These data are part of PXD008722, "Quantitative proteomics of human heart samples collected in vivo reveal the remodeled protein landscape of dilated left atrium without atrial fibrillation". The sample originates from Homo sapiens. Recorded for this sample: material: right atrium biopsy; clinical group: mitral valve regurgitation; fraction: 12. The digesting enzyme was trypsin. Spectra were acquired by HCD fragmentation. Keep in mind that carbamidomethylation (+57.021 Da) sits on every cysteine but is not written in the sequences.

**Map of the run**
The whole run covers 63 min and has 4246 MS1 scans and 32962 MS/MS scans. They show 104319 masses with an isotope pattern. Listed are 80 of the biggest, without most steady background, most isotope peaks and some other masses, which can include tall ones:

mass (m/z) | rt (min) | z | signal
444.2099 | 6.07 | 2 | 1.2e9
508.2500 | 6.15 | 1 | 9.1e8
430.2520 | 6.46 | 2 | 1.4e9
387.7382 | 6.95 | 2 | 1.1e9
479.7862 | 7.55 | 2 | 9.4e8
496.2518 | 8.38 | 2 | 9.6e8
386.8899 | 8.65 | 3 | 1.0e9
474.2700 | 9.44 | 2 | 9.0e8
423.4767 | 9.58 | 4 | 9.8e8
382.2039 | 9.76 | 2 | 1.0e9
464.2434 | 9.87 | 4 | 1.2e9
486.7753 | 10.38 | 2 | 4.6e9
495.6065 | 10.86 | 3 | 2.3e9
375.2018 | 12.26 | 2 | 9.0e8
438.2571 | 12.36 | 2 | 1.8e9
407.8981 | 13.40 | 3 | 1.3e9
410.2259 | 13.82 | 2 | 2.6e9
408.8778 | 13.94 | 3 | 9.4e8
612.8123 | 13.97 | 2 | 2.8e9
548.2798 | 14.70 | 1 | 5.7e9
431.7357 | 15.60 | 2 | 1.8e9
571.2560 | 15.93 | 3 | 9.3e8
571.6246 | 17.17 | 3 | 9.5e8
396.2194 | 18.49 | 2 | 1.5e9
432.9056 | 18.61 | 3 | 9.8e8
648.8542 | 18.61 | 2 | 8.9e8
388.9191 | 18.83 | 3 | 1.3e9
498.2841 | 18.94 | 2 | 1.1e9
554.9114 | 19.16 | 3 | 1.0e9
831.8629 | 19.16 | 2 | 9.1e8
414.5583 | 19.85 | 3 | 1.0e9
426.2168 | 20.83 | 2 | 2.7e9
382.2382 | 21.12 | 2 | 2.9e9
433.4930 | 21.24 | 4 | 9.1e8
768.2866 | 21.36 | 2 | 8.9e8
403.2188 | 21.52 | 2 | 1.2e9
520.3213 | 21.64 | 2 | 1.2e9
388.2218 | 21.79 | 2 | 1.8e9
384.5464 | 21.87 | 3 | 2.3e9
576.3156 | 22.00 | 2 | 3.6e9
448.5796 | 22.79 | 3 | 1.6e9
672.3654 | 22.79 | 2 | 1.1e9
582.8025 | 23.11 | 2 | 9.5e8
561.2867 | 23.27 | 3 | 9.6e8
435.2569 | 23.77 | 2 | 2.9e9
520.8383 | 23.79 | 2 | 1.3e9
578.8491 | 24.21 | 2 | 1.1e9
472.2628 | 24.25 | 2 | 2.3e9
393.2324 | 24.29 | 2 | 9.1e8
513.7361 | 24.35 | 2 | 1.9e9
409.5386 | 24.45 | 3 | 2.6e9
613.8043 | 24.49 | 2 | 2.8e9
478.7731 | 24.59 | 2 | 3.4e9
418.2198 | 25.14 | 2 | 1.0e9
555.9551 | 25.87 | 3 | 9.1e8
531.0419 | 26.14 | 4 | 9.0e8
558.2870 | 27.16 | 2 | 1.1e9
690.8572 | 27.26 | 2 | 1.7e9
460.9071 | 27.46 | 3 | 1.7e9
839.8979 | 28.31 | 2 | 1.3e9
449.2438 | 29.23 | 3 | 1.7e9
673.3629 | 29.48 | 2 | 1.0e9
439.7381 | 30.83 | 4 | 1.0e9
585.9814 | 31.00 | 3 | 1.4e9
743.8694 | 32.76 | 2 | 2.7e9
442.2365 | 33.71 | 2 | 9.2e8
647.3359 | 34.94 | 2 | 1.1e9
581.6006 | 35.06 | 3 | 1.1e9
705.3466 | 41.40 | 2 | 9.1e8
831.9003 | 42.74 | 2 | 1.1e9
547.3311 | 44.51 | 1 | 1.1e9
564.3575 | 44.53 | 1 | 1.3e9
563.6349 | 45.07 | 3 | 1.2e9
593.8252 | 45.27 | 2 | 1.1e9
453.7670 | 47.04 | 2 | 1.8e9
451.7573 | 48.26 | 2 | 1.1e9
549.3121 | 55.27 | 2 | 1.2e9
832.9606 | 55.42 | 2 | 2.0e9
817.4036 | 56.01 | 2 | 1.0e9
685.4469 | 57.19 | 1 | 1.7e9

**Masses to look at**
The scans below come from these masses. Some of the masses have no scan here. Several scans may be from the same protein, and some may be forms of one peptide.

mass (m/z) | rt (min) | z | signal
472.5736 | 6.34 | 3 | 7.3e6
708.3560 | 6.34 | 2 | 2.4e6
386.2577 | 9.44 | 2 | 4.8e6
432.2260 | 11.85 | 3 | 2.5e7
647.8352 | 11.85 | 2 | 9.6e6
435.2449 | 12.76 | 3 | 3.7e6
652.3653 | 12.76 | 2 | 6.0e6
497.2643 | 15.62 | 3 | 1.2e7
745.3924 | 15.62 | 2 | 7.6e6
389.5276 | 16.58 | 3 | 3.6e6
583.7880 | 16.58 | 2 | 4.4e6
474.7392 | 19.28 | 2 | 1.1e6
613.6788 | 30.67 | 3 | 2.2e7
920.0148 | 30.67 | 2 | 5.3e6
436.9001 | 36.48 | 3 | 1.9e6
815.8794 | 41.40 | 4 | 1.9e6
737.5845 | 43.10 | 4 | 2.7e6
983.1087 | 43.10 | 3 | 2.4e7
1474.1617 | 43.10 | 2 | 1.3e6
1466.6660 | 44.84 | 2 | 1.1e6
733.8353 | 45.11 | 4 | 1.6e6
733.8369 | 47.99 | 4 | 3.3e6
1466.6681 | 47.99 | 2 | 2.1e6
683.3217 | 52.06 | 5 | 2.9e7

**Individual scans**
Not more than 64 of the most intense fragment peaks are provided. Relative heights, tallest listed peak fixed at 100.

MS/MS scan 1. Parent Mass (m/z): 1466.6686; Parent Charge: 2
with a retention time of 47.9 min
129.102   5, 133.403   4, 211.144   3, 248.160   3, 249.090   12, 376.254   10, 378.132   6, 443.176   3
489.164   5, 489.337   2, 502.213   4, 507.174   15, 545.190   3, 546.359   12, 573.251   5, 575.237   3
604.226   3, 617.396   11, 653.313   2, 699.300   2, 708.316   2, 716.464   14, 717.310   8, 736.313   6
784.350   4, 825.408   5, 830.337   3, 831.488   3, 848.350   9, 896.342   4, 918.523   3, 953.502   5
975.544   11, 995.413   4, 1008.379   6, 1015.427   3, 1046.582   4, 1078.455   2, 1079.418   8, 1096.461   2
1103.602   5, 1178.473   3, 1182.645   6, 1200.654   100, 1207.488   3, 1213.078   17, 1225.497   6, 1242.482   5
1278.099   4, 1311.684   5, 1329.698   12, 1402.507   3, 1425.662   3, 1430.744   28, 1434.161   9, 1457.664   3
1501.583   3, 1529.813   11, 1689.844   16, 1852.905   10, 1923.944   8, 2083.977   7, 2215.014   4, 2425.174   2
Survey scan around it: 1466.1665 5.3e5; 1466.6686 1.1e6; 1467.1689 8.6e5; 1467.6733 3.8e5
Labelled peaks:
- y1-H2O, 129.102
- PL internal, 211.144
- y2, 248.160
- b2, 249.090
- y3, 376.254
- b3, 378.132
- b4-CH4SO, 443.176
- b4-H2O, 489.164
- y4, 489.337
- PLMC internal, 502.213
- b4, 507.174
- y5, 546.359
- PLMCA internal, 573.251
- b5, 604.226
- y6, 617.396
- b6-CH4SO, 653.313
- b6-H2O, 699.300
- y7, 716.464
- b6, 717.310
- PLMCAY internal, 736.313
- b7-CH4SO, 784.350
- b7-H2O, 830.337
- y8, 831.488
- b7, 848.350
- y9, 918.523
- y10, 975.544
- b8, 1008.379
- y11, 1046.582
- b9, 1079.418
- y12, 1103.602
- y13-H2O, 1182.645
- y13, 1200.654
- y23 2+, 1213.078
- b10, 1242.482
- y14-H2O, 1311.684
- y14, 1329.698
- b11, 1402.507
- y15, 1430.744
- parent-CH4SO 2+, 1434.161
- b12, 1501.583
- y16, 1529.813
- y17, 1689.844
- y18, 1852.905
- y19, 1923.944
- y20, 2083.977
- y21, 2215.014
Match: M(+15.99)TEEPLMCAYCVTEPGAGSDVAGIKTK selected as M+1 (almost certain)

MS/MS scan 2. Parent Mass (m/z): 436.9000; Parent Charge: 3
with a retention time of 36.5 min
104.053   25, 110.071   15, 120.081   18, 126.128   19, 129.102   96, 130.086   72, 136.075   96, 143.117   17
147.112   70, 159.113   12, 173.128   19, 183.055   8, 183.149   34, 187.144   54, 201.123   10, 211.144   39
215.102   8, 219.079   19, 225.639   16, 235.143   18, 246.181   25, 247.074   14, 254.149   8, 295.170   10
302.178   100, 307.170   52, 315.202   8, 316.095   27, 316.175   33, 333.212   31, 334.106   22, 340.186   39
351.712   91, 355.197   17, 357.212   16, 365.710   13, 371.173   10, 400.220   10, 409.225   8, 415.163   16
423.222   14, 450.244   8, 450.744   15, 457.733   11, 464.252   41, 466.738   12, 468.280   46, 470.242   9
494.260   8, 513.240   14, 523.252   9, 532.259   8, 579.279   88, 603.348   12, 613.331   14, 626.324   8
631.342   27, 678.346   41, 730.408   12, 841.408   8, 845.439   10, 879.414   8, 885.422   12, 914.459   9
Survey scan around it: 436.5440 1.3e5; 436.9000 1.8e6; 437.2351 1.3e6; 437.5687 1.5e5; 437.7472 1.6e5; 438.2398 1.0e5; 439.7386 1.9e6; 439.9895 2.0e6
Labelled peaks:
- immonium F, 120.081
- y1-H2O, 129.102
- y1-NH3, 130.086
- y1, 147.112
- y5-H2O 2+, 307.170
- y5 2+, 316.175
- y6 2+, 365.710
- y7 2+, 423.222
- y8-H2O 2+, 457.733
- y8 2+, 466.738
- y5-H2O, 613.331
- y5, 631.342
- y6, 730.408
- y7, 845.439
- y8-H2O, 914.459
Match: QVFSDVQAREK selected as M+2 (almost certain)

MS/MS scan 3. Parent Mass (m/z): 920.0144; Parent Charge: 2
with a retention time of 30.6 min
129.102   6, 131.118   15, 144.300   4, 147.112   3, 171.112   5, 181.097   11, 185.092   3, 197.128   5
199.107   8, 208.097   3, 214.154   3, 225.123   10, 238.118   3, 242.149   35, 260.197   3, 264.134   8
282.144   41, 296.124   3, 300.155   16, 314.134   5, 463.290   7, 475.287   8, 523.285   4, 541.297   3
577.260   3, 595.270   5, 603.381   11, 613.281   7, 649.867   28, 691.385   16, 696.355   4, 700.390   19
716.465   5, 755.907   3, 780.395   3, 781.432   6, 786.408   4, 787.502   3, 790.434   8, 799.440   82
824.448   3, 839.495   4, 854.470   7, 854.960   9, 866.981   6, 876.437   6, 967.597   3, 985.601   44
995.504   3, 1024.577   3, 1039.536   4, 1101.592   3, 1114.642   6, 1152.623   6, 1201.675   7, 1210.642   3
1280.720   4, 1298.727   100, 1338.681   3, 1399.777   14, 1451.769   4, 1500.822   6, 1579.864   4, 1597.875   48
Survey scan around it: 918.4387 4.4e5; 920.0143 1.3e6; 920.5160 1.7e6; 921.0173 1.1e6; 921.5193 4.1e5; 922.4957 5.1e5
Labelled peaks:
- y1-H2O, 129.102
- y1, 147.112
- PT-CO internal, 171.112
- PT-H2O internal, 181.097
- PS internal, 185.092
- PT internal, 199.107
- a2, 214.154
- b2-NH3, 225.123
- b2, 242.149
- y2, 260.197
- PTT-H2O internal, 282.144
- PSE-H2O internal, 296.124
- PTT internal, 300.155
- PSE internal, 314.134
- y4, 475.287
- b5-H2O, 523.285
- b5, 541.297
- y5, 603.381
- PTTPSE internal, 613.281
- y12 2+, 649.867
- y13-H2O 2+, 691.385
- y13 2+, 700.390
- y6, 716.465
- y7, 787.502
- y15 2+, 799.440
- y16-H2O 2+, 854.470
- y16-NH3 2+, 854.960
- y9-H2O, 967.597
- y9, 985.601
- y10, 1114.642
- y11, 1201.675
- y12-H2O, 1280.720
- y12, 1298.727
- y13, 1399.777
- b14, 1451.769
- y14, 1500.822
- y15, 1597.875
Match: IQPTTPSEPTAIKSQLK (almost certain)

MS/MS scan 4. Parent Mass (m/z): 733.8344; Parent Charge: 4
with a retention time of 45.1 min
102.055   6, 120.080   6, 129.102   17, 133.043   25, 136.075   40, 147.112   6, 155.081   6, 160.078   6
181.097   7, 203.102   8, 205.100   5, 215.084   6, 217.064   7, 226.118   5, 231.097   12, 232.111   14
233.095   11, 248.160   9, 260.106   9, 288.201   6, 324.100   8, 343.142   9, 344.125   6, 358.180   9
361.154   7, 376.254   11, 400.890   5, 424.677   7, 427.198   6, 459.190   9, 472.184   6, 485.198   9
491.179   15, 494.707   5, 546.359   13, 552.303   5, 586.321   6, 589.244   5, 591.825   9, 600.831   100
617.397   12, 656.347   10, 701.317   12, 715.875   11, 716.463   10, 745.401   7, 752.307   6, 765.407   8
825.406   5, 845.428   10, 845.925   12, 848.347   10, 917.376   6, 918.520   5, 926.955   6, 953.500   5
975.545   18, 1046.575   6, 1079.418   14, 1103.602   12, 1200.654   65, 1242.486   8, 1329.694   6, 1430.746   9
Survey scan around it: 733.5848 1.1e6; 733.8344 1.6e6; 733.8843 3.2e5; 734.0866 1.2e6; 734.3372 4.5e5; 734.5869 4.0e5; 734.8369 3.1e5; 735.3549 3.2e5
Labelled peaks:
- immonium E, 102.055
- y1-H2O, 129.102
- immonium C(cam), 133.043
- immonium Y, 136.075
- y1, 147.112
- PG internal, 155.081
- TE-CO internal, 203.102
- a2, 205.100
- b2-H2O, 215.084
- PGA internal, 226.118
- TE internal, 231.097
- CV-CO internal, 232.111
- b2, 233.095
- y2, 248.160
- CV internal, 260.106
- YC internal, 324.100
- CVT-H2O internal, 343.142
- b3-H2O, 344.125
- PLM(+15.99) internal, 358.180
- CVT internal, 361.154
- y3, 376.254
- y13 3+, 400.890
- PGAGSD internal, 485.198
- b4, 491.179
- y5, 546.359
- y12 2+, 552.303
- PLM(+15.99)CA internal, 589.244
- y13-H2O 2+, 591.825
- y13 2+, 600.831
- y6, 617.397
- y14-H2O 2+, 656.347
- b6, 701.317
- y15 2+, 715.875
- y7, 716.463
- PLM(+15.99)CAY internal, 752.307
- y16 2+, 765.407
- y17 2+, 845.428
- y17 2+ iso1, 845.925
- b7, 848.347
- y9, 918.520
- y18 2+, 926.955
- y10, 975.545
- y11, 1046.575
- b9, 1079.418
- y12, 1103.602
- y13, 1200.654
- b10, 1242.486
- y14, 1329.694
- y15, 1430.746
Match: MTEEPLM(+15.99)CAYCVTEPGAGSDVAGIKTK selected as M+1 (almost certain)

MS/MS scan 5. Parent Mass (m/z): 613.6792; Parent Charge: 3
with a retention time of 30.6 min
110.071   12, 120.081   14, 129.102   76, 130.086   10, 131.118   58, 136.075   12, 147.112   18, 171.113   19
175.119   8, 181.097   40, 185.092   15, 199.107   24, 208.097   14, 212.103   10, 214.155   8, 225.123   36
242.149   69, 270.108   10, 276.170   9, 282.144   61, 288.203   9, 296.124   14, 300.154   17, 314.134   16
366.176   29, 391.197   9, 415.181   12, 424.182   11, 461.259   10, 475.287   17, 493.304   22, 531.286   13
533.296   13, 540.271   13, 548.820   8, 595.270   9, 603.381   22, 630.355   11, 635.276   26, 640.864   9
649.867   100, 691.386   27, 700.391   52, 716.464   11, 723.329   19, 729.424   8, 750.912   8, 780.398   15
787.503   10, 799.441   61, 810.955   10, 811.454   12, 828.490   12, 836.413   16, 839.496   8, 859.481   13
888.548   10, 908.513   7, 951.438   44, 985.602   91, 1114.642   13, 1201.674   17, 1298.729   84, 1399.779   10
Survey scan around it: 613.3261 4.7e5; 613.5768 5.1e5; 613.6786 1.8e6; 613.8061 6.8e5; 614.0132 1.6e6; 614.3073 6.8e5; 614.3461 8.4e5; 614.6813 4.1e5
Same neutral mass as scan 3, in a different charge state and at about the same time. Shared peaks include scan 3's y9, y10, y11, y12, y12 2+, y13, y13 2+ and y15 2+.
Labelled peaks:
- y1-H2O, 129.102
- y1-NH3, 130.086
- y1, 147.112
- PT-CO internal, 171.113
- PT-H2O internal, 181.097
- PS internal, 185.092
- PT internal, 199.107
- a2, 214.155
- b2-NH3, 225.123
- b2, 242.149
- PTT-H2O internal, 282.144
- PSE-H2O internal, 296.124
- PTT internal, 300.154
- PSE internal, 314.134
- TPSE internal, 415.181
- y4, 475.287
- y9 2+, 493.304
- y15 3+, 533.296
- y10-H2O 2+, 548.820
- y5, 603.381
- y12-H2O 2+, 640.864
- y12 2+, 649.867
- y13-H2O 2+, 691.386
- y13 2+, 700.391
- y6, 716.464
- y14 2+, 750.912
- y7, 787.503
- y15 2+, 799.441
- b8-H2O, 836.413
- y8, 888.548
- y9, 985.602
- y10, 1114.642
- y11, 1201.674
- y12, 1298.729
- y13, 1399.779
Match: IQPTTPSEPTAIKSQLK (almost certain)

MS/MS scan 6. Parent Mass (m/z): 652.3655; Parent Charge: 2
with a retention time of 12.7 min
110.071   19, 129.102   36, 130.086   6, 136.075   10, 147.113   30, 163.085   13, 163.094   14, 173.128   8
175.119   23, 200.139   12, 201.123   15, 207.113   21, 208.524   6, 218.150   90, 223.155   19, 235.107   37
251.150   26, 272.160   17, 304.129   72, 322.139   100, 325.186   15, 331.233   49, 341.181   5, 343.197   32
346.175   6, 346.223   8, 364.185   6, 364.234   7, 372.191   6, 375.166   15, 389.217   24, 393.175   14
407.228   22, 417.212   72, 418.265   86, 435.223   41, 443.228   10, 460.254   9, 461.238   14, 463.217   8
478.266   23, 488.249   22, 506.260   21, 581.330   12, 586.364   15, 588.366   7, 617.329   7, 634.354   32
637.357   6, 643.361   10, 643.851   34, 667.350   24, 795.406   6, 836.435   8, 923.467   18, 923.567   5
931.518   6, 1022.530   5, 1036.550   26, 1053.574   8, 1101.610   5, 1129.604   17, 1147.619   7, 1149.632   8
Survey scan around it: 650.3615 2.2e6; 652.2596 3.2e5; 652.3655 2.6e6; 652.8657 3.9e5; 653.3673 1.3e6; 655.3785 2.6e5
Labelled peaks:
- immonium H, 110.071
- y1, 175.119
- a2, 223.155
- b2, 251.150
- b3-H2O, 346.223
- b3, 364.234
- parent-H2O 2+, 643.361
- parent-NH3 2+, 643.851
- y7-NH3, 836.435
- y8-NH3, 923.467
- y9-NH3, 1036.550
- y9, 1053.574
- a10, 1101.610
- b10, 1129.604
- y10-NH3, 1149.632
Match: HLLSPQRAPER (highly likely)

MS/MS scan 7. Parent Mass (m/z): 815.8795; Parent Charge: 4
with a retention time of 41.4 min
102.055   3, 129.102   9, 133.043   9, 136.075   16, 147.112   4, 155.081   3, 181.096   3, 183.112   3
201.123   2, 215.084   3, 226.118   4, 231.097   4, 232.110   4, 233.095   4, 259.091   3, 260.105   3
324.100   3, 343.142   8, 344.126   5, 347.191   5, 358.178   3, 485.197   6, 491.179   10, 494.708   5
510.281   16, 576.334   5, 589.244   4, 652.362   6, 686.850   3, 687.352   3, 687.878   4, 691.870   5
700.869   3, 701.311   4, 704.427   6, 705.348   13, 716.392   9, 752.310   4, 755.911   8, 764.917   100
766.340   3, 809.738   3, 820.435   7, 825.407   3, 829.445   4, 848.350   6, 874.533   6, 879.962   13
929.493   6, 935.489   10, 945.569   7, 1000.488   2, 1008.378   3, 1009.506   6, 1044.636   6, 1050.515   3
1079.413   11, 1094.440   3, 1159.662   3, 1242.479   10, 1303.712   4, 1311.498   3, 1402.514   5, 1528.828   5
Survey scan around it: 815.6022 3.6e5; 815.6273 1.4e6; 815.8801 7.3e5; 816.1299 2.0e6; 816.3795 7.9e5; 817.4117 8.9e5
Labelled peaks:
- immonium E, 102.055
- y1-H2O, 129.102
- immonium C(cam), 133.043
- immonium Y, 136.075
- y1, 147.112
- PG internal, 155.081
- VT-H2O internal, 183.112
- VT internal, 201.123
- b2-H2O, 215.084
- PGA internal, 226.118
- TE internal, 231.097
- CV-CO internal, 232.110
- b2, 233.095
- EE internal, 259.091
- CV internal, 260.105
- YC internal, 324.100
- b3-H2O, 344.126
- y3, 347.191
- PLM(+15.99) internal, 358.178
- PGAGSD internal, 485.197
- b4, 491.179
- y16 3+, 510.281
- y5, 576.334
- PLM(+15.99)CA internal, 589.244
- y13 2+, 652.362
- y14 2+, 687.878
- b6, 701.311
- y6, 704.427
- y15 2+, 716.392
- PLM(+15.99)CAY internal, 752.310
- y16-H2O 2+, 755.911
- y16 2+, 764.917
- y17-H2O 2+, 820.435
- y17 2+, 829.445
- b7, 848.350
- y8, 874.533
- y18 2+, 879.962
- y19 2+, 929.493
- y9, 945.569
- b8, 1008.378
- y20 2+, 1009.506
- y10, 1044.636
- b9, 1079.413
- y11, 1159.662
- b10, 1242.479
- y13, 1303.712
- b11, 1402.514
- y16, 1528.828
Match: MTEEPLM(+15.99)CAYCVTEPGAGSDVAGIKTKAEK selected as M+1 (almost certain)

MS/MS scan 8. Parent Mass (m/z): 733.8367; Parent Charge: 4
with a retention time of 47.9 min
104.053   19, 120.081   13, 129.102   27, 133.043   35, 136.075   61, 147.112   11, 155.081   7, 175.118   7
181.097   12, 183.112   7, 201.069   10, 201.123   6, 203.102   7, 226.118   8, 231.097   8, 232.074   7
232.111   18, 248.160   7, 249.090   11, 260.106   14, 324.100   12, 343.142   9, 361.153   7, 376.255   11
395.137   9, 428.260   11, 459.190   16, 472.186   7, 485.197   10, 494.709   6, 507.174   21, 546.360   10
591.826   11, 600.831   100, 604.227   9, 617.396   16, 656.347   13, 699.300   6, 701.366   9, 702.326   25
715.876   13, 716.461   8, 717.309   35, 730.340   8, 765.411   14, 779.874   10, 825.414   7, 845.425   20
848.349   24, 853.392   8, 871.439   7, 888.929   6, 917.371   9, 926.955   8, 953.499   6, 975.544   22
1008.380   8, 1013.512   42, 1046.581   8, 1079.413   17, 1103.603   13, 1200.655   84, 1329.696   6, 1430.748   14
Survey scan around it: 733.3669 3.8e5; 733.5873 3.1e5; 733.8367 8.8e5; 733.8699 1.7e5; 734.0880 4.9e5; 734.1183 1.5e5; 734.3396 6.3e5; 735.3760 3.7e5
Labelled peaks:
- immonium M, 104.053
- y1-H2O, 129.102
- immonium C(cam), 133.043
- immonium Y, 136.075
- y1, 147.112
- PG internal, 155.081
- VT-H2O internal, 183.112
- VT internal, 201.123
- TE-CO internal, 203.102
- PGA internal, 226.118
- TE internal, 231.097
- CA internal, 232.074
- CV-CO internal, 232.111
- y2, 248.160
- b2, 249.090
- CV internal, 260.106
- YC internal, 324.100
- CVT-H2O internal, 343.142
- CVT internal, 361.153
- y3, 376.255
- CAY internal, 395.137
- PGAGSD internal, 485.197
- b4, 507.174
- y5, 546.360
- y13-H2O 2+, 591.826
- y13 2+, 600.831
- b5, 604.227
- y6, 617.396
- y14-H2O 2+, 656.347
- b6-H2O, 699.300
- y15 2+, 715.876
- y7, 716.461
- b6, 717.309
- y16 2+, 765.411
- y17 2+, 845.425
- b7, 848.349
- y18 2+, 926.955
- y10, 975.544
- b8, 1008.380
- y11, 1046.581
- b9, 1079.413
- y12, 1103.603
- y13, 1200.655
- y14, 1329.696
- y15, 1430.748
Match: M(+15.99)TEEPLMCAYCVTEPGAGSDVAGIKTK selected as M+1 (almost certain)

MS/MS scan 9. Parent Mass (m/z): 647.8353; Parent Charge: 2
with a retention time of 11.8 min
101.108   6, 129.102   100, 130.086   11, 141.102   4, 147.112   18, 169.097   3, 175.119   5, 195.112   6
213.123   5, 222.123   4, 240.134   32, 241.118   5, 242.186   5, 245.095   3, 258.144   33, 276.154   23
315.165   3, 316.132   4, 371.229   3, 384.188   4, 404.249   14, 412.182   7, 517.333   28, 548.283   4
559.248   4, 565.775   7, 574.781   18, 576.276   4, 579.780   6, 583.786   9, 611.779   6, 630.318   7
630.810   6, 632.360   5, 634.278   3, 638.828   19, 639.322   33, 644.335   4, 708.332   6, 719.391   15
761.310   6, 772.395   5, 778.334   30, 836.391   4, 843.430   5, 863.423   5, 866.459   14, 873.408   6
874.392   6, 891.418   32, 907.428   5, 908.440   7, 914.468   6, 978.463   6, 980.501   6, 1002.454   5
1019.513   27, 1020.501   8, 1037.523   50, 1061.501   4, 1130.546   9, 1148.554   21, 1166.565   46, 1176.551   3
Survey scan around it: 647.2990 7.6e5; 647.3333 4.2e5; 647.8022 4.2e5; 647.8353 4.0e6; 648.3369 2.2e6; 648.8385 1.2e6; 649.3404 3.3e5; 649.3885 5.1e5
Labelled peaks:
- a1, 101.108
- y1-H2O, 129.102
- y1-NH3, 130.086
- y1, 147.112
- b2-H2O, 240.134
- b2-NH3, 241.118
- LK internal, 242.186
- b2, 258.144
- y2, 276.154
- b3, 315.165
- LKE internal, 371.229
- y3, 404.249
- b4-NH3, 412.182
- y4, 517.333
- a5, 548.283
- b5-NH3, 559.248
- b10-H2O 2+, 565.775
- b10 2+, 574.781
- b5, 576.276
- y10 2+, 583.786
- y5, 632.360
- parent-H2O 2+, 638.828
- parent-NH3 2+, 639.322
- y6, 719.391
- b7-NH3, 761.310
- b7, 778.334
- a8, 863.423
- y7, 866.459
- b8-H2O, 873.408
- b8-NH3, 874.392
- b8, 891.418
- y8, 980.501
- b9, 1019.513
- y9-NH3, 1020.501
- y9, 1037.523
- b10-H2O, 1130.546
- b10, 1148.554
- y10, 1166.565
Match: KEGNFSDLKEK (almost certain)

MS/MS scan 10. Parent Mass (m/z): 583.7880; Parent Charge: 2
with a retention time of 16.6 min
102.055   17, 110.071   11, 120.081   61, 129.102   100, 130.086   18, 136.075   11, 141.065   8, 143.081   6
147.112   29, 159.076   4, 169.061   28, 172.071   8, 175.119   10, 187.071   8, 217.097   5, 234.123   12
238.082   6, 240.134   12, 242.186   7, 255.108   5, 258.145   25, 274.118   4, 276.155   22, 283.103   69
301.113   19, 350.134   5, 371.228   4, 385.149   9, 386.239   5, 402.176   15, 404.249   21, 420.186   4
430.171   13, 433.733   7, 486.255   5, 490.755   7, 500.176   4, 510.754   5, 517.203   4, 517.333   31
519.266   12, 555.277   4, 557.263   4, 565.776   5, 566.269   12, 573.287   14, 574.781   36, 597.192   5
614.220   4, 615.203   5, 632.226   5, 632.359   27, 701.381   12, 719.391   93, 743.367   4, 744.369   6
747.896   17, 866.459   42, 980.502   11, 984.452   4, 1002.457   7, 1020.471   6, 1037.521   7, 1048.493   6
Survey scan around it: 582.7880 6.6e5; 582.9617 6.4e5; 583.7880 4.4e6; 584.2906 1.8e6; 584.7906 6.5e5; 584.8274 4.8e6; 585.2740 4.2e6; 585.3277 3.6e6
Against scan 9, this peptide measures about 128.09 Da lighter. Recurring here: scan 9's y2, y3, y4, y5, y6, y7, y8 and y9. Shifted by that mass: that scan's b3 to 187.071 (b2 here).
Labelled peaks:
- a1, 102.055
- immonium F, 120.081
- y1-H2O, 129.102
- y1-NH3, 130.086
- y1, 147.112
- a2, 159.076
- b2-H2O, 169.061
- GN internal, 172.071
- b2, 187.071
- LK internal, 242.186
- y2-H2O, 258.145
- y2, 276.155
- b3-H2O, 283.103
- b3, 301.113
- FSD internal, 350.134
- LKE internal, 371.228
- y3-H2O, 386.239
- y3, 404.249
- b4-H2O, 430.171
- y7 2+, 433.733
- DLKE internal, 486.255
- y8 2+, 490.755
- y9-NH3 2+, 510.754
- b5-H2O, 517.203
- y4, 517.333
- y9 2+, 519.266
- parent-H2O 2+, 574.781
- b6-H2O, 632.226
- y5, 632.359
- y6-H2O, 701.381
- y6, 719.391
- y7, 866.459
- y8, 980.502
- b9-H2O, 1002.457
- y9, 1037.521
Match: EGNFSDLKEK (almost certain)

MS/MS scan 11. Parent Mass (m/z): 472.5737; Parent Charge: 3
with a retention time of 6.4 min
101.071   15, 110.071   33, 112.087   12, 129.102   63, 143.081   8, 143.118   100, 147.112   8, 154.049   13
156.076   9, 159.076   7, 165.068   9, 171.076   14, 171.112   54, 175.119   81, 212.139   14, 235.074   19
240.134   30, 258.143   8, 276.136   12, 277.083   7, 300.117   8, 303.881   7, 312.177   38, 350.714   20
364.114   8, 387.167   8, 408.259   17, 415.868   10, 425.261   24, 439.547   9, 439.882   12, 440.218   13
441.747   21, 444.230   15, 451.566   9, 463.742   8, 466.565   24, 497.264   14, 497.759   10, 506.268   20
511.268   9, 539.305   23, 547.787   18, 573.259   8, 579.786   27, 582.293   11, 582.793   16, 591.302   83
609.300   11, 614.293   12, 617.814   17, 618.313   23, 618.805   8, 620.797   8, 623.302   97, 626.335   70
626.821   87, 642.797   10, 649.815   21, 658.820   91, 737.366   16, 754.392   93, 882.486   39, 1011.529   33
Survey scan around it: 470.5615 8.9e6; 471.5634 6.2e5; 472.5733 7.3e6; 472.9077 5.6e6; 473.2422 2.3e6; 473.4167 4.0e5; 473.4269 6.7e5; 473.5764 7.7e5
Labelled peaks:
- immonium Q, 101.071
- immonium H, 110.071
- immonium R-NH3, 112.087
- a2, 143.118
- AS internal, 159.076
- b2, 171.112
- y1, 175.119
- SM(+15.99) internal, 235.074
- b3-H2O, 240.134
- b3, 258.143
- M(+15.99)E internal, 277.083
- y2, 312.177
- SM(+15.99)E internal, 364.114
- b4-H2O, 387.167
- y10 3+, 415.868
- y3, 425.261
- y11 3+, 439.547
- y11 3+ iso1, 439.882
- y11 3+ iso2, 440.218
- y7 2+, 441.747
- parent-H2O 3+, 466.565
- y8-H2O 2+, 497.264
- y8-NH3 2+, 497.759
- y8 2+, 506.268
- y4, 539.305
- y9-CH4SO 2+, 547.787
- y9 2+, 579.786
- y10-CH4SO 2+, 591.302
- y10-H2O 2+, 614.293
- y10 2+, 623.302
- y5, 626.335
- y11-CH4SO 2+, 626.821
- y11-H2O 2+, 649.815
- y11 2+, 658.820
- y6-NH3, 737.366
- y6, 754.392
- y7, 882.486
- y8, 1011.529
Match: VASM(+15.99)EKQSNLHR (almost certain)

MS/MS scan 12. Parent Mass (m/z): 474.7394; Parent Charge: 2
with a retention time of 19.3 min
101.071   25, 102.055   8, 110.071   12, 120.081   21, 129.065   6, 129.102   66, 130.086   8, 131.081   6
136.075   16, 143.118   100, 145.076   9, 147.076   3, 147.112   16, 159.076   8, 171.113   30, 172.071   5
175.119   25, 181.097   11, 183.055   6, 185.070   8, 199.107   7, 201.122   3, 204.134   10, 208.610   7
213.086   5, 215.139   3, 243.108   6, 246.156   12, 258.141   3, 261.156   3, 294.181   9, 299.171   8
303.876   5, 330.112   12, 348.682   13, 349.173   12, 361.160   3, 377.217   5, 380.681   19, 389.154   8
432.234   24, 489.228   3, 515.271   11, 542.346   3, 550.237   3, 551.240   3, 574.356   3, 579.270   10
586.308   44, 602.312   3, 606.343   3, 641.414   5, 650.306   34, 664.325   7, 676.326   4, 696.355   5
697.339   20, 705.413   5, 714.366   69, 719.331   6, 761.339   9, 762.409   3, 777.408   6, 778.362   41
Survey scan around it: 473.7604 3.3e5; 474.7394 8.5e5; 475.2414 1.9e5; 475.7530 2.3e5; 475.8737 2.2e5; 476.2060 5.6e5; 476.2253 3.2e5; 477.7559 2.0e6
Labelled peaks:
- immonium Q, 101.071
- a2, 143.118
- b2, 171.113
- y1, 175.119
- y2, 246.156
- b3, 299.171
- y3, 432.234
- y4-CH4SO, 515.271
- y4, 579.270
- y5-CH4SO, 586.308
- y5, 650.306
- y6-CH4SO, 714.366
- y6-NH3, 761.339
- y6, 778.362
Match: AVQAM(+15.99)WAR (almost certain)

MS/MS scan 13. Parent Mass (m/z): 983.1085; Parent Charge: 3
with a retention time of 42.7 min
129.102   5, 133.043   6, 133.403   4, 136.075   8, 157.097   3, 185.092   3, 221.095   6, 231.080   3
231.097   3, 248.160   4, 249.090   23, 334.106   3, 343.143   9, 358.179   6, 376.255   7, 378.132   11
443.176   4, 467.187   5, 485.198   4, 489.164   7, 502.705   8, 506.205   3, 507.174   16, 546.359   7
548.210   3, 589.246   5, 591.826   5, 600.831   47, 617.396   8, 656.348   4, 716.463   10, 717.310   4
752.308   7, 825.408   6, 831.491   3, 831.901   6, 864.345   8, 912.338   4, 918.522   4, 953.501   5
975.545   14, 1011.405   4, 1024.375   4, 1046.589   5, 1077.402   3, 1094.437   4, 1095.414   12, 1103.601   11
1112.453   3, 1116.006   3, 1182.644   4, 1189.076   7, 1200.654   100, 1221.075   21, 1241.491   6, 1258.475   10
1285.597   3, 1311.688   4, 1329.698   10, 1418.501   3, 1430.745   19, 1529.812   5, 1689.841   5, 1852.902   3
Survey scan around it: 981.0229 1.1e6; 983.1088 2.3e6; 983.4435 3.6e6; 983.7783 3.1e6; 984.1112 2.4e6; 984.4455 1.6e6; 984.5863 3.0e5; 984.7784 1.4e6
Labelled peaks:
- y1-H2O, 129.102
- immonium C(cam), 133.043
- immonium Y, 136.075
- b2-CH4SO, 185.092
- a2, 221.095
- b2-H2O, 231.080
- TE internal, 231.097
- y2, 248.160
- b2, 249.090
- PLM(+15.99) internal, 358.179
- y3, 376.255
- b3, 378.132
- b4-CH4SO, 443.176
- PGAGSD internal, 485.198
- b4-H2O, 489.164
- b4, 507.174
- y5, 546.359
- PLM(+15.99)CA internal, 589.246
- y13-H2O 2+, 591.826
- y13 2+, 600.831
- y6, 617.396
- y14-H2O 2+, 656.348
- y7, 716.463
- b6, 717.310
- PLM(+15.99)CAY internal, 752.308
- y8, 831.491
- b7, 864.345
- y9, 918.522
- y10, 975.545
- b8, 1024.375
- y11, 1046.589
- b9-H2O, 1077.402
- b9, 1095.414
- y12, 1103.601
- y21 2+, 1116.006
- y13-H2O, 1182.644
- y23-CH4SO 2+, 1189.076
- y13, 1200.654
- y23 2+, 1221.075
- b10, 1258.475
- y24 2+, 1285.597
- y14-H2O, 1311.688
- y14, 1329.698
- b11, 1418.501
- y15, 1430.745
- y16, 1529.812
- y17, 1689.841
- y18, 1852.902
Match: M(+15.99)TEEPLM(+15.99)CAYCVTEPGAGSDVAGIKTK (almost certain)

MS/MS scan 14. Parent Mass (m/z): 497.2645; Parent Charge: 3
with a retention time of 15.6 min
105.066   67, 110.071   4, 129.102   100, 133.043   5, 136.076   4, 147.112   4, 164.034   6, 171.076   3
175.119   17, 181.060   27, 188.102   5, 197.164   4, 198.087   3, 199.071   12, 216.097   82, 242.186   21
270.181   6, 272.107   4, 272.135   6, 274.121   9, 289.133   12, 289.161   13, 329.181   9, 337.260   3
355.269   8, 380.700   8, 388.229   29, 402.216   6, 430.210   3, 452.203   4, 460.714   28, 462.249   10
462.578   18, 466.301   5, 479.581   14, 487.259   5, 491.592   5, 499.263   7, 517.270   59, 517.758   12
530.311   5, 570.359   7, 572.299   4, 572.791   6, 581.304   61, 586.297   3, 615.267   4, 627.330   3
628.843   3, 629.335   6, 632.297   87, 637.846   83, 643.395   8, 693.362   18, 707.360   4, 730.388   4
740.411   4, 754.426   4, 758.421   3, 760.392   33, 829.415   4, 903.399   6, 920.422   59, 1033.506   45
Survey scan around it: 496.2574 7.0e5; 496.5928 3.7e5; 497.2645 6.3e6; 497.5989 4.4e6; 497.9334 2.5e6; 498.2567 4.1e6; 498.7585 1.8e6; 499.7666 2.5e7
Labelled peaks:
- immonium C(cam), 133.043
- y1, 175.119
- a2, 188.102
- b2-H2O, 198.087
- b2-NH3, 199.071
- b2, 216.097
- LK internal, 242.186
- y2-NH3, 272.135
- IC internal, 274.121
- CK internal, 289.133
- y2, 289.161
- b3, 329.181
- LKI internal, 355.269
- y6 2+, 380.700
- y3, 388.229
- KIC internal, 402.216
- y7-NH3 2+, 452.203
- y7 2+, 460.714
- b8 2+, 487.259
- parent-NH3 3+, 491.592
- y4-H2O, 499.263
- y4, 517.270
- KICK internal, 530.311
- b5, 570.359
- y9-H2O 2+, 572.299
- y9-NH3 2+, 572.791
- y9 2+, 581.304
- y5-NH3, 615.267
- y10-H2O 2+, 628.843
- y10-NH3 2+, 629.335
- y5, 632.297
- y10 2+, 637.846
- y11-NH3 2+, 693.362
- b6, 730.388
- y6, 760.392
- y7-NH3, 903.399
- y7, 920.422
- y8, 1033.506
Match: SQLKICKDEVNR (almost certain)

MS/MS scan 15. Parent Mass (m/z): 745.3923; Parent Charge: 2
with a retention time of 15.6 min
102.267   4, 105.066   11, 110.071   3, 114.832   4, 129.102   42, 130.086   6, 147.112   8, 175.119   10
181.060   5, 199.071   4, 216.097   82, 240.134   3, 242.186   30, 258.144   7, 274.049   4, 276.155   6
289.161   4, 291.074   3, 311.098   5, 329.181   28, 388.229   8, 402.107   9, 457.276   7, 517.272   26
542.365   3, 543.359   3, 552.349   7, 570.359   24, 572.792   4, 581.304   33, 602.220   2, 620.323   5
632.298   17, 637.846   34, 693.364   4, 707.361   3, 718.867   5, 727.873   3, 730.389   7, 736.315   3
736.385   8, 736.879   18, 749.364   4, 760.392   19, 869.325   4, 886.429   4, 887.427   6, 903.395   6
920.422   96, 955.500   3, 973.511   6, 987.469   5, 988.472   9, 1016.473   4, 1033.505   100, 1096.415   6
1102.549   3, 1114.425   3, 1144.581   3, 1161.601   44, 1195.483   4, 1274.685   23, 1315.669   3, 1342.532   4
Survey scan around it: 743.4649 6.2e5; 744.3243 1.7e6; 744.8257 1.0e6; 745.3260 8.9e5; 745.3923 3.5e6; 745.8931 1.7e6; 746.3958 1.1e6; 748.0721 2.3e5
The same neutral mass as scan 14, at another charge and at about the same time. Shared peaks include scan 14's y3, y4, y5, y6, y7, y8, y9 2+ and y10 2+.
Labelled peaks:
- y1, 175.119
- b2-NH3, 199.071
- b2, 216.097
- LK internal, 242.186
- y2, 289.161
- b3, 329.181
- y3, 388.229
- b4, 457.276
- y4, 517.272
- a5, 542.365
- b5-H2O, 552.349
- b5, 570.359
- y9-NH3 2+, 572.792
- y9 2+, 581.304
- y5, 632.298
- y10 2+, 637.846
- y11-NH3 2+, 693.364
- b6, 730.389
- parent-H2O 2+, 736.385
- parent-NH3 2+, 736.879
- y6, 760.392
- y7-NH3, 903.395
- y7, 920.422
- b8-H2O, 955.500
- b8, 973.511
- y8-NH3, 1016.473
- y8, 1033.505
- b9, 1102.549
- y9-NH3, 1144.581
- y9, 1161.601
- y10, 1274.685
- b11, 1315.669
Match: SQLKICKDEVNR (almost certain)

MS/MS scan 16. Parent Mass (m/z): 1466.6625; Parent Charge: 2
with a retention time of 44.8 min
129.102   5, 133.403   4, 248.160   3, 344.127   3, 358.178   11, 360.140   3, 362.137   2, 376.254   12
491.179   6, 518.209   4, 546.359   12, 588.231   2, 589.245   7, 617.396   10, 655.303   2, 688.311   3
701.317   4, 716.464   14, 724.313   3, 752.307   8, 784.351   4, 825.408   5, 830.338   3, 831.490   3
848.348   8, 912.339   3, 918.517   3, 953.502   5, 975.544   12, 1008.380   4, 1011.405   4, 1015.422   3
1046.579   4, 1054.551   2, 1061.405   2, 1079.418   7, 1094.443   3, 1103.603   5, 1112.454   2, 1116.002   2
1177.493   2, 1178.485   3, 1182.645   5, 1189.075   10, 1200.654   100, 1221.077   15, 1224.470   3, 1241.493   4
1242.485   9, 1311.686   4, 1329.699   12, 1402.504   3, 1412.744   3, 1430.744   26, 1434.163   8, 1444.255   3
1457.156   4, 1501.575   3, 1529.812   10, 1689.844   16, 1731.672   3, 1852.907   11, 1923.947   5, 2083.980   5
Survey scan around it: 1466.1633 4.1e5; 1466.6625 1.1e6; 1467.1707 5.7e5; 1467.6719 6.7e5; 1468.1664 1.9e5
Labelled peaks:
- y1-H2O, 129.102
- y2, 248.160
- b3-H2O, 344.127
- PLM(+15.99) internal, 358.178
- TEE internal, 360.140
- b3, 362.137
- y3, 376.254
- b4, 491.179
- PLM(+15.99)C internal, 518.209
- y5, 546.359
- b5, 588.231
- PLM(+15.99)CA internal, 589.245
- y6, 617.396
- b6, 701.317
- y7, 716.464
- PLM(+15.99)CAY internal, 752.307
- b7-CH4SO, 784.351
- b7-H2O, 830.338
- y8, 831.490
- b7, 848.348
- y9, 918.517
- y10, 975.544
- b8, 1008.380
- b9-CH4SO, 1015.422
- y11, 1046.579
- b9-H2O, 1061.405
- b9, 1079.418
- y12, 1103.603
- y21 2+, 1116.002
- b10-CH4SO, 1178.485
- y13-H2O, 1182.645
- y23-CH4SO 2+, 1189.075
- y13, 1200.654
- y23 2+, 1221.077
- b10-H2O, 1224.470
- b10, 1242.485
- y14-H2O, 1311.686
- y14, 1329.699
- b11, 1402.504
- y15-H2O, 1412.744
- y15, 1430.744
- parent-CH4SO 2+, 1434.163
- parent-H2O 2+, 1457.156
- b12, 1501.575
- y16, 1529.812
- y17, 1689.844
- b14, 1731.672
- y18, 1852.907
- y19, 1923.947
- y20, 2083.980
Match: MTEEPLM(+15.99)CAYCVTEPGAGSDVAGIKTK selected as M+1 (almost certain)

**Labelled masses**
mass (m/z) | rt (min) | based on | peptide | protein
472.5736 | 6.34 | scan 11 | VASM(+15.99)EKQSNLHR | DMD
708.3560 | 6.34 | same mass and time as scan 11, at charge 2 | VASM(+15.99)EKQSNLHR | DMD
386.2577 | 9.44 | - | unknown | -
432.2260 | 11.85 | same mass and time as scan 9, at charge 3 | KEGNFSDLKEK | DMD
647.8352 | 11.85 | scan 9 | KEGNFSDLKEK | DMD
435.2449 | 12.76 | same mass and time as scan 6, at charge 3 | HLLSPQRAPER | LAMA2
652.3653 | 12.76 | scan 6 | HLLSPQRAPER | LAMA2
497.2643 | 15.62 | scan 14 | SQLKICKDEVNR | DMD
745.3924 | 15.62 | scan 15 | SQLKICKDEVNR | DMD
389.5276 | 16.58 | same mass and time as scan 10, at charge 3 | EGNFSDLKEK | DMD
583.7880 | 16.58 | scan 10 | EGNFSDLKEK | DMD
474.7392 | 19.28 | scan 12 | AVQAM(+15.99)WAR | CYGB
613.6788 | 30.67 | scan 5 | IQPTTPSEPTAIKSQLK | DMD
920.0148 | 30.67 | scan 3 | IQPTTPSEPTAIKSQLK | DMD
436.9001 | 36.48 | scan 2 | QVFSDVQAREK selected as M+2 | DMD
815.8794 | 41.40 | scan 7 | MTEEPLM(+15.99)CAYCVTEPGAGSDVAGIKTKAEK selected as M+1 | ACADM
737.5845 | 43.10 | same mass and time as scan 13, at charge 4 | M(+15.99)TEEPLM(+15.99)CAYCVTEPGAGSDVAGIKTK | ACADM
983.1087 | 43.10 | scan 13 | M(+15.99)TEEPLM(+15.99)CAYCVTEPGAGSDVAGIKTK | ACADM
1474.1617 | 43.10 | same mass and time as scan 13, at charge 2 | M(+15.99)TEEPLM(+15.99)CAYCVTEPGAGSDVAGIKTK | ACADM
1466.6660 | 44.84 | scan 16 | MTEEPLM(+15.99)CAYCVTEPGAGSDVAGIKTK selected as M+1 | ACADM
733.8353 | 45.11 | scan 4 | MTEEPLM(+15.99)CAYCVTEPGAGSDVAGIKTK selected as M+1 | ACADM
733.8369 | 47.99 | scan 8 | M(+15.99)TEEPLMCAYCVTEPGAGSDVAGIKTK selected as M+1 | ACADM
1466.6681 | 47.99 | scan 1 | M(+15.99)TEEPLMCAYCVTEPGAGSDVAGIKTK selected as M+1 | ACADM
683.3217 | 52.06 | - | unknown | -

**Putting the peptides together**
- Scans 1, 4, 7, 8, 13 and 16: 2 peptides of Medium-chain specific acyl-CoA dehydrogenase, mitochondrial (ACADM, P11310). These scans cover residues 149-178 of its 421 residues.
- Scans 2, 3, 5, 9, 10, 11, 14 and 15: 6 peptides of Dystrophin (DMD, P11532). These scans cover residues 436-447, 752-762, 855-879 and 920-930 of its 3685 residues.